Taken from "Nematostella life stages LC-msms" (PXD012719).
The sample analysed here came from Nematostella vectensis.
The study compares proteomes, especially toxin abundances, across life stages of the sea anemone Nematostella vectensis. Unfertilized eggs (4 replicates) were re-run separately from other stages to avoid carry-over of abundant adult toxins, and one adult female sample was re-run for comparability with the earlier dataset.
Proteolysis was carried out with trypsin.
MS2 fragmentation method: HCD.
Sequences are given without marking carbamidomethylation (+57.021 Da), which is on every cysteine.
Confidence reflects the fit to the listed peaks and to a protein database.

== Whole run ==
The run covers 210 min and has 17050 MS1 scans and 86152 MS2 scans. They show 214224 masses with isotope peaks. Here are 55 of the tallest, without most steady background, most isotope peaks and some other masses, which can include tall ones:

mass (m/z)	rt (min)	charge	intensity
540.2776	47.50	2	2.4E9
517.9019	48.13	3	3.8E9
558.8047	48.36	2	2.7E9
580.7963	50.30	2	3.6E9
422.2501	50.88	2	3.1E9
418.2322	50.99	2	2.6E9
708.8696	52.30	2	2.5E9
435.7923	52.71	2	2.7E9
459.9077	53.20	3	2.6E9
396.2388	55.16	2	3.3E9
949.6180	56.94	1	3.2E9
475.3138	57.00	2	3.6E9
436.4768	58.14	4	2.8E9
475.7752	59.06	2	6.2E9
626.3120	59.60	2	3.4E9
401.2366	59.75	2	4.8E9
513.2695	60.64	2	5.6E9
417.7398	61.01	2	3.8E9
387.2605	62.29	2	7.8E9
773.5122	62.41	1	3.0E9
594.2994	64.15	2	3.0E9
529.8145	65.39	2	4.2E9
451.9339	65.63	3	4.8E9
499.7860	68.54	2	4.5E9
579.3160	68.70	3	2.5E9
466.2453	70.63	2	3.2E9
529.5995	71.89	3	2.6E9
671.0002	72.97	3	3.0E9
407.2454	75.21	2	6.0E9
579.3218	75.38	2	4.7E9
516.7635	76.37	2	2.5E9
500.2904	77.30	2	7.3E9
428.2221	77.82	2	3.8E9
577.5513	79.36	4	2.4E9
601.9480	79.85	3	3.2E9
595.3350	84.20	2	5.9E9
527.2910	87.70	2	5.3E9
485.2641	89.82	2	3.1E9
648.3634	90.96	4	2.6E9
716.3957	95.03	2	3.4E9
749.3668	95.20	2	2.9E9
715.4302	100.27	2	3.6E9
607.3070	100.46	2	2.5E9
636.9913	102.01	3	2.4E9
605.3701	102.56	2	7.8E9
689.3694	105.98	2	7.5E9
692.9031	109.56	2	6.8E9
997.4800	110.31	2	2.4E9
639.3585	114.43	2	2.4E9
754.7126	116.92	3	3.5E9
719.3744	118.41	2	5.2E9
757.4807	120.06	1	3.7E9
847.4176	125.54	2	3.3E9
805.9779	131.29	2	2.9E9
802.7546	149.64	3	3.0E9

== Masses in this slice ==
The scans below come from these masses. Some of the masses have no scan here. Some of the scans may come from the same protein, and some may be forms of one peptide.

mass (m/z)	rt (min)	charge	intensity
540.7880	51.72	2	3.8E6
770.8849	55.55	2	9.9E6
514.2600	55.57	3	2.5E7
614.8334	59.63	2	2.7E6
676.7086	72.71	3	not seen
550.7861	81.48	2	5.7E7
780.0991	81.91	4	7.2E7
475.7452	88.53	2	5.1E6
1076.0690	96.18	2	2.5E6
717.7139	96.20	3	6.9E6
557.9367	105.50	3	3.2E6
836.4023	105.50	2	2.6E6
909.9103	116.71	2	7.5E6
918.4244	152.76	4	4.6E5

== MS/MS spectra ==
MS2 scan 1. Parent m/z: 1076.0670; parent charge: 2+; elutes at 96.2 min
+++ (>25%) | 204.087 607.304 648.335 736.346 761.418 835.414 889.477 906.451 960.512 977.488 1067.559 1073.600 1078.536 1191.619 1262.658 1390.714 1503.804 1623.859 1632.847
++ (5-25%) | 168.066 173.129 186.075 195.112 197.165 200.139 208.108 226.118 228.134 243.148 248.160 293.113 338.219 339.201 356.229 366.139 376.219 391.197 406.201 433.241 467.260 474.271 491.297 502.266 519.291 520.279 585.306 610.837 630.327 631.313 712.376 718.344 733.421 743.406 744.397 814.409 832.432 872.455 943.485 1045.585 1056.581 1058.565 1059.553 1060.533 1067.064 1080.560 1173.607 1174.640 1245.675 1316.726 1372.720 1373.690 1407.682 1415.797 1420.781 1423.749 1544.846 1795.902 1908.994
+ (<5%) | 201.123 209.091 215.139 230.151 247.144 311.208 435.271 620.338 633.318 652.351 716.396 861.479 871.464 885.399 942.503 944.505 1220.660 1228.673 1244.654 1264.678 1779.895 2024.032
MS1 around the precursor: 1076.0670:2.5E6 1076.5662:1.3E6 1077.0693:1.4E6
Peak assignments: 248.160 -> y2 | 376.219 -> y3 | 433.241 -> y4 | 520.279 -> y5 | 607.304 -> y6 | 736.346 -> y7 | 835.414 -> y8 | 906.451 -> y9 | 977.488 -> y10 | 1078.536 -> y11 | 1191.619 -> y12 | 1262.658 -> y13 | 1390.714 -> y14 | 1503.804 -> y15 | 1632.847 -> y16 | 1795.902 -> y17 | 1908.994 -> y18 | 243.148 -> b2 | 356.229 -> b3 | 519.291 -> b4 | 648.335 -> b5 | 761.418 -> b6 | 889.477 -> b7 | 960.512 -> b8 | 1073.600 -> b9 | 1174.640 -> b10 | 1245.675 -> b11 | 1316.726 -> b12 | 1415.797 -> b13 | 1544.846 -> b14 | 230.151 -> y2-H2O | 718.344 -> y7-H2O | 1060.533 -> y11-H2O | 1173.607 -> y12-H2O | 1244.654 -> y13-H2O | 1372.720 -> y14-H2O | 1373.690 -> y14-NH3 | 226.118 -> b2-NH3 | 338.219 -> b3-H2O | 339.201 -> b3-NH3 | 502.266 -> b4-NH3 | 630.327 -> b5-H2O | 631.313 -> b5-NH3 | 743.406 -> b6-H2O | 744.397 -> b6-NH3 | 871.464 -> b7-H2O | 872.455 -> b7-NH3 | 942.503 -> b8-H2O | 943.485 -> b8-NH3 | 1056.581 -> b9-NH3 | 491.297 -> a4 | 620.338 -> a5 | 733.421 -> a6 | 861.479 -> a7 | 1067.064 -> precursor-H2O^2 | 1067.559 -> precursor-NH3^2 | 200.139 -> internal-NL-CO | 215.139 -> internal-IT | 228.134 -> internal-NL | 293.113 -> internal-YE | 391.197 -> internal-NLY
Assignment: KNLYELQAITAAVESSGQTK
Chance of being right: 0.99

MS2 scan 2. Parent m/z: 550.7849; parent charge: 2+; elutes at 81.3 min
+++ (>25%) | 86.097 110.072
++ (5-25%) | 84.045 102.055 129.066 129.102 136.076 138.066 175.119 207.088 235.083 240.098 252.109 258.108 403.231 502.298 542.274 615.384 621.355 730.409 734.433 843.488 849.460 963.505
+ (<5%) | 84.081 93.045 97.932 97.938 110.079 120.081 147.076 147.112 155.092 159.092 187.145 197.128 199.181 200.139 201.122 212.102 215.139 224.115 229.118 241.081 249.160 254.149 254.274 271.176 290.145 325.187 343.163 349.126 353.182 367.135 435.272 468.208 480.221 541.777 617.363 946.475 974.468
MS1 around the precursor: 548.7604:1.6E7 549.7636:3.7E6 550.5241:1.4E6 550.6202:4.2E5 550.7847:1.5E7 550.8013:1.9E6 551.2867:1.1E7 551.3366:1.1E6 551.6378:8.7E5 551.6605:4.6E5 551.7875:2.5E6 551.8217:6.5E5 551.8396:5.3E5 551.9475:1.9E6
Peak assignments: 175.119 -> y1 | 435.272 -> y3 | 621.355 -> y4 | 734.433 -> y5 | 849.460 -> y6 | 963.505 -> y7 | 252.109 -> b2 | 367.135 -> b3 | 480.221 -> b4 | 271.176 -> y2-NH3 | 946.475 -> y7-NH3 | 235.083 -> b2-NH3 | 349.126 -> b3-H2O | 224.115 -> a2 | 541.777 -> precursor-H2O^2 | 542.274 -> precursor-NH3^2 | 201.122 -> internal-DI-CO | 229.118 -> internal-DI | 343.163 -> internal-NDI | 86.097 -> imm L/I | 110.072 -> imm H | 120.081 -> imm F | 159.092 -> imm W
Assignment: HNDIWFIR
Chance of being right: 0.99

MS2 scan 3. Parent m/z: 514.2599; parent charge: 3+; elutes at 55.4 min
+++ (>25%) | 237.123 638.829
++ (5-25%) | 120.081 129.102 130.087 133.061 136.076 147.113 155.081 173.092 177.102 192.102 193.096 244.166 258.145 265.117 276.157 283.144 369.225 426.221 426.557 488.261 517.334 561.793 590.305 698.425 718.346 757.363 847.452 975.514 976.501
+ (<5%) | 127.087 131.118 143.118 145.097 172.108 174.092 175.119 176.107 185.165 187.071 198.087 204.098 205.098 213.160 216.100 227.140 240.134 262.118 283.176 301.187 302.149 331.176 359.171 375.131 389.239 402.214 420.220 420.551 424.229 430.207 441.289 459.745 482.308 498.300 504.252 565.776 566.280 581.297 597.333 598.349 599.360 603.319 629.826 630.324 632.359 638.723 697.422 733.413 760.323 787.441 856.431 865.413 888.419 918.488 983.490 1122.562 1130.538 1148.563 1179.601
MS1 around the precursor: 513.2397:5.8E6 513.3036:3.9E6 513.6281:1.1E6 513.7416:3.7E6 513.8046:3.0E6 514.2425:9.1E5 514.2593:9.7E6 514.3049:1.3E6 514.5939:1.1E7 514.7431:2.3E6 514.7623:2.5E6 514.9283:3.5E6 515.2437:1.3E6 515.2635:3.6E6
Peak assignments: 147.113 -> y1 | 276.157 -> y2 | 389.239 -> y3 | 517.334 -> y4 | 632.359 -> y5 | 733.413 -> y6 | 847.452 -> y7 | 424.229 -> y7^2 | 918.488 -> y8 | 459.745 -> y8^2 | 975.514 -> y9 | 488.261 -> y9^2 | 561.793 -> y10^2 | 1179.601 -> y11 | 590.305 -> y11^2 | 638.829 -> y12^2 | 426.221 -> y12^3 | 265.117 -> b2 | 129.102 -> y1-H2O | 130.087 -> y1-NH3 | 258.145 -> y2-H2O | 581.297 -> y11-H2O^2 | 629.826 -> y12-H2O^2 | 630.324 -> y12-NH3^2 | 237.123 -> a2 | 127.087 -> internal-PG-CO | 155.081 -> internal-PG | 177.102 -> internal-GF-CO | 198.087 -> internal-NT-H2O | 205.098 -> internal-GF | 216.100 -> internal-NT | 262.118 -> internal-GFG | 302.149 -> internal-PGF | 359.171 -> internal-PGFG | 430.207 -> internal-PGFGA | 120.081 -> imm F | 136.076 -> imm Y | 426.557 -> y12^3 iso1
Assignment: TYPGFGANTDKIEK
Chance of being right: 0.99

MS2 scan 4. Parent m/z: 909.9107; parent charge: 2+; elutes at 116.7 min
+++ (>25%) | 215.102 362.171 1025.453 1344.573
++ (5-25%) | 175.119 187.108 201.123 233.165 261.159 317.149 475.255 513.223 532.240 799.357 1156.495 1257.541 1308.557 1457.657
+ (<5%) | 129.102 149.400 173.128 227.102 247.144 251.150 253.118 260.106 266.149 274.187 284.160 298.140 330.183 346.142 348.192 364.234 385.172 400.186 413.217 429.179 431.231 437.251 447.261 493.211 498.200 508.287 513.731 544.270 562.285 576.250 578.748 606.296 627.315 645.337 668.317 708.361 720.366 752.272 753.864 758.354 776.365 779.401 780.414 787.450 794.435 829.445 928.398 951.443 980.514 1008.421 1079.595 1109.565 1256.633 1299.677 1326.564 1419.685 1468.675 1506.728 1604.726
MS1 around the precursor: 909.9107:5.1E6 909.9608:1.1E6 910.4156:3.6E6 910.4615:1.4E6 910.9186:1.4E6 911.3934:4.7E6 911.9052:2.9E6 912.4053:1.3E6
Peak assignments: 175.119 -> y1 | 274.187 -> y2 | 437.251 -> y3 | 508.287 -> y4 | 668.317 -> y5 | 799.357 -> y6 | 928.398 -> y7 | 1025.453 -> y8 | 1156.495 -> y9 | 578.748 -> y9^2 | 1257.541 -> y10 | 1344.573 -> y11 | 1457.657 -> y12 | 1604.726 -> y13 | 215.102 -> b2 | 362.171 -> b3 | 475.255 -> b4 | 562.285 -> b5 | 1008.421 -> y8-NH3 | 1326.564 -> y11-H2O | 776.365 -> b7-H2O | 187.108 -> a2 | 447.261 -> a4 | 173.128 -> internal-IS-CO | 201.123 -> internal-IS | 227.102 -> internal-PE | 233.165 -> internal-FI-CO | 247.144 -> internal-VF | 261.159 -> internal-FI | 330.183 -> internal-FIS-H2O | 348.192 -> internal-FIS | 752.272 -> internal-PEMCAY
Assignment: DVFISTMPEMCAYVR
Chance of being right: 0.99

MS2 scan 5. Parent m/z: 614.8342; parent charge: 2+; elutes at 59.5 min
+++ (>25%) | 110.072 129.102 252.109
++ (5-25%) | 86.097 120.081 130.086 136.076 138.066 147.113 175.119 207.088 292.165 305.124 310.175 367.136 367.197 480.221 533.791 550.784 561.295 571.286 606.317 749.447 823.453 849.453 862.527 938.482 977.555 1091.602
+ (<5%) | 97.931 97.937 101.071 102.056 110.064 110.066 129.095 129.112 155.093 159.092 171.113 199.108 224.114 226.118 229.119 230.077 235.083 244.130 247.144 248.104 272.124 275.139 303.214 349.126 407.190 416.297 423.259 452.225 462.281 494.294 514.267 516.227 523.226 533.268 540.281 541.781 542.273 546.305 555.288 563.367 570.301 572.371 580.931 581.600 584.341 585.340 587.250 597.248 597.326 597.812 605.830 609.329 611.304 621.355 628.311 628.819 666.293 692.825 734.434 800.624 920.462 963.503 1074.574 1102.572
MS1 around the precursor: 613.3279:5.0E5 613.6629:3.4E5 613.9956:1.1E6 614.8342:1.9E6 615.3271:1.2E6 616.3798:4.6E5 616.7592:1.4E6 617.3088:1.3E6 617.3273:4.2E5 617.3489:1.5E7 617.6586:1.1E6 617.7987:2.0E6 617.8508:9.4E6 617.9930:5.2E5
Relative to scan 2, this peptide measures about 128.10 Da heavier. Shared peaks include scan 2's b2, b3 and b4. Shifted by that mass: scan 2's y1 to 303.214 (y2 here), y3 to 563.367 (y4 here), y4 to 749.447 (y5 here), y5 to 862.527 (y6 here), y6 to 977.555 (y7 here).
Peak assignments: 147.113 -> y1 | 303.214 -> y2 | 416.297 -> y3 | 563.367 -> y4 | 749.447 -> y5 | 862.527 -> y6 | 977.555 -> y7 | 1091.602 -> y8 | 546.305 -> y8^2 | 252.109 -> b2 | 367.136 -> b3 | 480.221 -> b4 | 666.293 -> b5 | 407.190 -> b6^2 | 541.781 -> b8^2 | 129.102 -> y1-H2O | 130.086 -> y1-NH3 | 423.259 -> y6-NH3^2 | 1074.574 -> y8-NH3 | 235.083 -> b2-NH3 | 349.126 -> b3-H2O | 533.268 -> b8-NH3^2 | 224.114 -> a2 | 452.225 -> a4 | 605.830 -> precursor-H2O^2 | 606.317 -> precursor-NH3^2 | 229.119 -> internal-DI | 230.077 -> internal-ND | 86.097 -> imm L/I | 110.072 -> imm H | 120.081 -> imm F | 129.112 -> imm R | 159.092 -> imm W
Assignment: HNDIWFIRK
Chance of being right: 0.99

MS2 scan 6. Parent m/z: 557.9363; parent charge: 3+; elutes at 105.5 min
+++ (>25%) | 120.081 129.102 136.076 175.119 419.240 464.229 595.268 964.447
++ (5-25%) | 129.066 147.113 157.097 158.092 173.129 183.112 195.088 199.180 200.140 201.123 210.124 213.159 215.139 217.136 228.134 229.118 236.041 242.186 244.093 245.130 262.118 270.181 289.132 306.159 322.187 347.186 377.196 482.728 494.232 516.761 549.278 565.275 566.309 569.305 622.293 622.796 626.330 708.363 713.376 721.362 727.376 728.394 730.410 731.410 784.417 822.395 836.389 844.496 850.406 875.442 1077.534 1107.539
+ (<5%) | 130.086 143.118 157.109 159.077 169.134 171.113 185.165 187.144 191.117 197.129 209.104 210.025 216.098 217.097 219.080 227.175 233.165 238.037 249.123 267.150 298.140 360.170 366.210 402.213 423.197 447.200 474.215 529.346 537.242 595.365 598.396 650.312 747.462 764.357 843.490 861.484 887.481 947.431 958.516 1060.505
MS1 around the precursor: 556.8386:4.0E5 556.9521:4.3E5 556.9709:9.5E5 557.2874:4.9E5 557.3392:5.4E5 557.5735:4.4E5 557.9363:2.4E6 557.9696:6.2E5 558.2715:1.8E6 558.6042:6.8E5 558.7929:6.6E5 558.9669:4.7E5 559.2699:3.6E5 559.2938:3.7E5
Peak assignments: 175.119 -> y1 | 306.159 -> y2 | 377.196 -> y3 | 464.229 -> y4 | 595.268 -> y5 | 298.140 -> y5^2 | 822.395 -> y7 | 622.796 -> y11^2 | 129.066 -> b2 | 244.093 -> b3 | 565.275 -> b6 | 622.293 -> b7 | 721.362 -> b8 | 850.406 -> b9 | 964.447 -> b10 | 482.728 -> b10^2 | 1077.534 -> b11 | 157.109 -> y1-H2O | 158.092 -> y1-NH3 | 289.132 -> y2-NH3 | 360.170 -> y3-NH3 | 447.200 -> y4-NH3 | 474.215 -> b10-NH3^2 | 1060.505 -> b11-NH3 | 216.098 -> a3 | 129.102 -> internal-GV-CO | 157.097 -> internal-GV | 159.077 -> internal-SA | 195.088 -> internal-HG | 200.140 -> internal-NL-CO | 201.123 -> internal-DL-CO | 209.104 -> internal-AH | 217.136 -> internal-LM-CO | 219.080 -> internal-MS | 228.134 -> internal-NL | 229.118 -> internal-DL | 245.130 -> internal-LM | 322.187 -> internal-LAH | 423.197 -> internal-HGVE
Assignment: GADLAHGVENLMSAMR
Chance of being right: 0.99

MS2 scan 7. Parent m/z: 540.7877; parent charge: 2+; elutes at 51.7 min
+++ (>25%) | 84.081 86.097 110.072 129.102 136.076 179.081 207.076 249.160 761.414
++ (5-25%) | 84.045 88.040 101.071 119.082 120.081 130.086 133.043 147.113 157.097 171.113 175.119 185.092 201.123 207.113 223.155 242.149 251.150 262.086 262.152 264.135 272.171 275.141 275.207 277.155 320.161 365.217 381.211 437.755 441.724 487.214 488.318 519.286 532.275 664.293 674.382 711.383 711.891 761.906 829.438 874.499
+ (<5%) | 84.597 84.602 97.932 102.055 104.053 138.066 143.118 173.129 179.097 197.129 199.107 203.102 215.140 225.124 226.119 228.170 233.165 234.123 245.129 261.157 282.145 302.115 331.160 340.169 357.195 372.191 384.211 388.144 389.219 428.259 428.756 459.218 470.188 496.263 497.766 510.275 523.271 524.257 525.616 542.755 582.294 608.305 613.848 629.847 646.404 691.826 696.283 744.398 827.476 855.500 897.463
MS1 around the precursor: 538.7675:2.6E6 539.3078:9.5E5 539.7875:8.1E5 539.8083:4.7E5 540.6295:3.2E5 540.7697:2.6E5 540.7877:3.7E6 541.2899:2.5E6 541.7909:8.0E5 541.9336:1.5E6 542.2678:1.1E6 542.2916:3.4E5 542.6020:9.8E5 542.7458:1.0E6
Peak assignments: 147.113 -> y1 | 275.207 -> y2 | 488.318 -> y4 | 674.382 -> y6 | 761.414 -> y7 | 381.211 -> y7^2 | 874.499 -> y8 | 437.755 -> y8^2 | 207.076 -> b1 | 320.161 -> b2 | 129.102 -> y1-H2O | 130.086 -> y1-NH3 | 459.218 -> b8-NH3^2 | 179.081 -> a1 | 532.275 -> precursor-NH3^2 | 173.129 -> internal-IS-CO | 201.123 -> internal-IS | 228.170 -> internal-VK | 388.144 -> internal-SGEN | 84.045 -> imm E-H2O | 84.081 -> imm K-NH3 | 86.097 -> imm L/I | 102.055 -> imm E | 136.076 -> imm Y
Assignment: [Carbamyl]-YISGENVKK
Chance of being right: 0.85

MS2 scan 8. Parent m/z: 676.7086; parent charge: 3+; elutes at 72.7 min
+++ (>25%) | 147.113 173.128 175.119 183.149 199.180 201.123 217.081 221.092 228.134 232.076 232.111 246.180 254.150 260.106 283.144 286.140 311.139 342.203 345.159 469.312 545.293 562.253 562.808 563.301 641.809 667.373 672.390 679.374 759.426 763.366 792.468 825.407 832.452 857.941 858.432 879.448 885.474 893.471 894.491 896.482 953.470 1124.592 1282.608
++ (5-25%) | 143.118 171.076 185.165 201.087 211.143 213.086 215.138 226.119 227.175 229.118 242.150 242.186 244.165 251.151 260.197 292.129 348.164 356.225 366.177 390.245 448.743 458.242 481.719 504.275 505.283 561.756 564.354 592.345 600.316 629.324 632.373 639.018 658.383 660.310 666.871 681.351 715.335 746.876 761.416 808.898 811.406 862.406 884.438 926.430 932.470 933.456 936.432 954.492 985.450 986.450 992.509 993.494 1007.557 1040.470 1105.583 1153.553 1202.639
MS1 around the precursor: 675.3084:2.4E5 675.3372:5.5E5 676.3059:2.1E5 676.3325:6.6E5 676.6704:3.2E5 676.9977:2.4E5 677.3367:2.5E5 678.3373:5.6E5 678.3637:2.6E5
Peak assignments: 147.113 -> y1 | 390.245 -> y3 | 632.373 -> y5 | 761.416 -> y6 | 832.452 -> y7 | 1202.639 -> y10 | 893.471 -> y16^2 | 242.186 -> b2
Assignment: LKAEAAQIELQAELESRK with an M+1 precursor
Chance of being right: 0.90

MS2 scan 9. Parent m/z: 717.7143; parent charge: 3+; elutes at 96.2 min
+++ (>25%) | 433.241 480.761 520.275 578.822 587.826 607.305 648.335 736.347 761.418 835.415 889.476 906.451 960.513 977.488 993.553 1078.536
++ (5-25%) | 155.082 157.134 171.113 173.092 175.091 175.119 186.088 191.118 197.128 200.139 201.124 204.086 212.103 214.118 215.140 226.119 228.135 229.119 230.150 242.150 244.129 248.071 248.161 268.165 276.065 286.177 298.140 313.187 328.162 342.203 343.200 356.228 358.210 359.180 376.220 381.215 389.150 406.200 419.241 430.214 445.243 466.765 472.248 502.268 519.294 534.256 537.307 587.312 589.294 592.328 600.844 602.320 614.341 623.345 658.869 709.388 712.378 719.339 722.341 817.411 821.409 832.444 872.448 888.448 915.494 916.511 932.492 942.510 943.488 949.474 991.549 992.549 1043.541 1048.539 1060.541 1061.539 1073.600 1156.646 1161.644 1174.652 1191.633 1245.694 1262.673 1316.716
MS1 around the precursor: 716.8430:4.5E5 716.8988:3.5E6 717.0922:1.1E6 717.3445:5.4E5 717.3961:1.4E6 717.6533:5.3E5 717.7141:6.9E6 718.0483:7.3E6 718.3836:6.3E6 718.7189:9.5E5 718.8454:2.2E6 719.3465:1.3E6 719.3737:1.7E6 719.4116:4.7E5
The same neutral mass as scan 1, in a different charge state and at about the same time. Shared peaks include that scan's y6, y7, y8, y9, y10, y11, y12 and y13.
Peak assignments: 248.161 -> y2 | 376.220 -> y3 | 433.241 -> y4 | 520.275 -> y5 | 607.305 -> y6 | 736.347 -> y7 | 835.415 -> y8 | 906.451 -> y9 | 977.488 -> y10 | 1078.536 -> y11 | 1191.633 -> y12 | 1262.673 -> y13 | 356.228 -> b3 | 519.294 -> b4 | 648.335 -> b5 | 761.418 -> b6 | 381.215 -> b6^2 | 889.476 -> b7 | 445.243 -> b7^2 | 960.513 -> b8 | 480.761 -> b8^2 | 1073.600 -> b9 | 537.307 -> b9^2 | 1174.652 -> b10 | 587.826 -> b10^2 | 1245.694 -> b11 | 623.345 -> b11^2 | 1316.716 -> b12 | 658.869 -> b12^2 | 888.448 -> b17^2 | 230.150 -> y2-H2O | 358.210 -> y3-H2O | 589.294 -> y6-H2O | 817.411 -> y8-H2O | 1060.541 -> y11-H2O | 587.312 -> y12-H2O^2 | 226.119 -> b2-NH3 | 502.268 -> b4-NH3 | 872.448 -> b7-NH3 | 942.510 -> b8-H2O | 943.488 -> b8-NH3 | 472.248 -> b8-NH3^2 | 1156.646 -> b10-H2O | 578.822 -> b10-H2O^2 | 614.341 -> b11-H2O^2 | 155.082 -> internal-TA-H2O | 171.113 -> internal-AV | 173.092 -> internal-TA | 186.088 -> internal-GQ | 197.128 -> internal-IT-H2O | 200.139 -> internal-NL-CO | 201.124 -> internal-VE-CO | 215.140 -> internal-IT | 228.135 -> internal-NL | 229.119 -> internal-VE | 242.150 -> internal-LQ | 244.129 -> internal-TAA | 268.165 -> internal-AIT-H2O | 286.177 -> internal-AIT | 313.187 -> internal-LQA | 343.200 -> internal-TAAV | 406.200 -> internal-LYE | 534.256 -> internal-YELQ | 1061.539 -> y11-H2O iso1
Assignment: KNLYELQAITAAVESSGQTK
Chance of being right: 0.99

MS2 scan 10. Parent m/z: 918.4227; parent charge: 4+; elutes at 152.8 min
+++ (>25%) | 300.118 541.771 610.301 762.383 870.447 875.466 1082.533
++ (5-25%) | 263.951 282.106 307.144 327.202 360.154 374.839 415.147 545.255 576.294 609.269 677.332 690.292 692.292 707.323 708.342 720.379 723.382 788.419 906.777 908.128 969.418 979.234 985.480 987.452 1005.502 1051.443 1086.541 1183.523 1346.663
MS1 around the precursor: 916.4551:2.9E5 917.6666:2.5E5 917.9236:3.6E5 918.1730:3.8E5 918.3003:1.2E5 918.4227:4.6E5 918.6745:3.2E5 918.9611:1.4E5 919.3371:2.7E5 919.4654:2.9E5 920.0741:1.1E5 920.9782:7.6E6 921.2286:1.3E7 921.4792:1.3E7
Peak assignments: 307.144 -> y2 | 610.301 -> y5 | 723.382 -> y6 | 870.447 -> y7 | 985.480 -> y8 | 1082.533 -> y9 | 541.771 -> y9^2 | 708.342 -> y12^2 | 707.323 -> b6 | 969.418 -> b8 | 1183.523 -> b10 | 690.292 -> b6-NH3 | 1051.443 -> b9-NH3 | 282.106 -> internal-DPS-H2O | 300.118 -> internal-DPS | 360.154 -> internal-PDF | 415.147 -> internal-DPSD | 677.332 -> internal-PDFIGF
Assignment: IAMNNYFDVDPSDPEAVKDMFSVPDFIGFVCK with an M+3 precursor
Chance of being right: 0.70
Alternative assignments: IAMNN[Deamidated]YFDVDPSDPEAVKDMFSVPDFIGFVCK with an M+2 precursor [0.10]; IAMN[Deamidated]NYFDVDPSDPEAVKDMFSVPDFIGFVCK with an M+2 precursor [0.05]

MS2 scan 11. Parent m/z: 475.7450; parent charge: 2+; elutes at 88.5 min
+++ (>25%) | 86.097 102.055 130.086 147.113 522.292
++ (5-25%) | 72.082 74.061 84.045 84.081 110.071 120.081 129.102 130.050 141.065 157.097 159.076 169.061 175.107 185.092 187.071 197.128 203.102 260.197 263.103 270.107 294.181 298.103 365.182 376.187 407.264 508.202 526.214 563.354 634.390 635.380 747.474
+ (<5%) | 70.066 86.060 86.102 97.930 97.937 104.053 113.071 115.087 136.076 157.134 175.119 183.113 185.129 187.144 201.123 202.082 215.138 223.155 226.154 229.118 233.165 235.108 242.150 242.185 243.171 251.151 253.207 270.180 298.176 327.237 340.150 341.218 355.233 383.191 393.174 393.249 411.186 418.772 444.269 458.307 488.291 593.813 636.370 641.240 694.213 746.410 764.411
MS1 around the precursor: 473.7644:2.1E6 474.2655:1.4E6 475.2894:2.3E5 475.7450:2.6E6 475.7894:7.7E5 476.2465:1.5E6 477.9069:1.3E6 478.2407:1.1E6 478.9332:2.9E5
Peak assignments: 147.113 -> y1 | 260.197 -> y2 | 407.264 -> y3 | 522.292 -> y4 | 635.380 -> y5 | 764.411 -> y6 | 187.071 -> b2 | 129.102 -> y1-H2O | 130.086 -> y1-NH3 | 242.185 -> y2-H2O | 243.171 -> y2-NH3 | 746.410 -> y6-H2O | 169.061 -> b2-H2O | 298.103 -> b3-H2O | 411.186 -> b4-H2O | 526.214 -> b5-H2O | 102.055 -> a1 | 159.076 -> a2 | 201.123 -> internal-LD-CO | 229.118 -> internal-LD | 235.108 -> internal-DF-CO | 263.103 -> internal-DF | 376.187 -> internal-LDF | 84.045 -> imm E-H2O | 84.081 -> imm K-NH3 | 86.097 -> imm L/I | 120.081 -> imm F
Assignment: EGELDFLK
Chance of being right: 0.99

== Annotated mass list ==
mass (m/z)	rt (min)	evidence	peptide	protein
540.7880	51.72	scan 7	[Carbamyl]-YISGENVKK	HEBP2 protein (A7SP48)
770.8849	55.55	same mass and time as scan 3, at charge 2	TYPGFGANTDKIEK	HEBP2 protein (A7SP48)
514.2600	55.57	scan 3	TYPGFGANTDKIEK	HEBP2 protein (A7SP48)
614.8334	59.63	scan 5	HNDIWFIRK	HEBP2 protein (A7SP48)
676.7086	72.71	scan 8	LKAEAAQIELQAELESRK with an M+1 precursor	Major vault protein (A7RH80)
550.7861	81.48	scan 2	HNDIWFIR	HEBP2 protein (A7SP48)
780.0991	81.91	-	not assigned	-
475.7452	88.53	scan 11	EGELDFLK	Major vault protein (A7RH80)
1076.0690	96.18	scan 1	KNLYELQAITAAVESSGQTK	Major vault protein (A7RH80)
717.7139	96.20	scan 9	KNLYELQAITAAVESSGQTK	Major vault protein (A7RH80)
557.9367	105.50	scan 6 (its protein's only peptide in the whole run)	GADLAHGVENLMSAMR	Transcription factor 25 (A7RQ07) (rests on one peptide)
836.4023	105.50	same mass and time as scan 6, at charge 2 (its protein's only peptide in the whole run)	GADLAHGVENLMSAMR	Transcription factor 25 (A7RQ07) (rests on one peptide)
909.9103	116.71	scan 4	DVFISTMPEMCAYVR	HEBP2 protein (A7SP48)
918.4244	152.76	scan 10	IAMNNYFDVDPSDPEAVKDMFSVPDFIGFVCK with an M+3 precursor (uncertain)	Major vault protein (A7RH80)

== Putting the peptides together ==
- Scans 1, 8, 9, 10 and 11: 4 peptides of Major vault protein (NEMVEDRAFT_v1g238247, A7RH80). These scans cover residues 620-651, 772-791, 814-831 and 835-842 of its 979 residues.
- Scans 2, 3, 4, 5 and 7: 5 peptides of HEBP2 protein (NEMVEDRAFT_v1g125664, A7SP48). These scans cover residues 14-22, 68-96 and 134-142 of its 145 residues.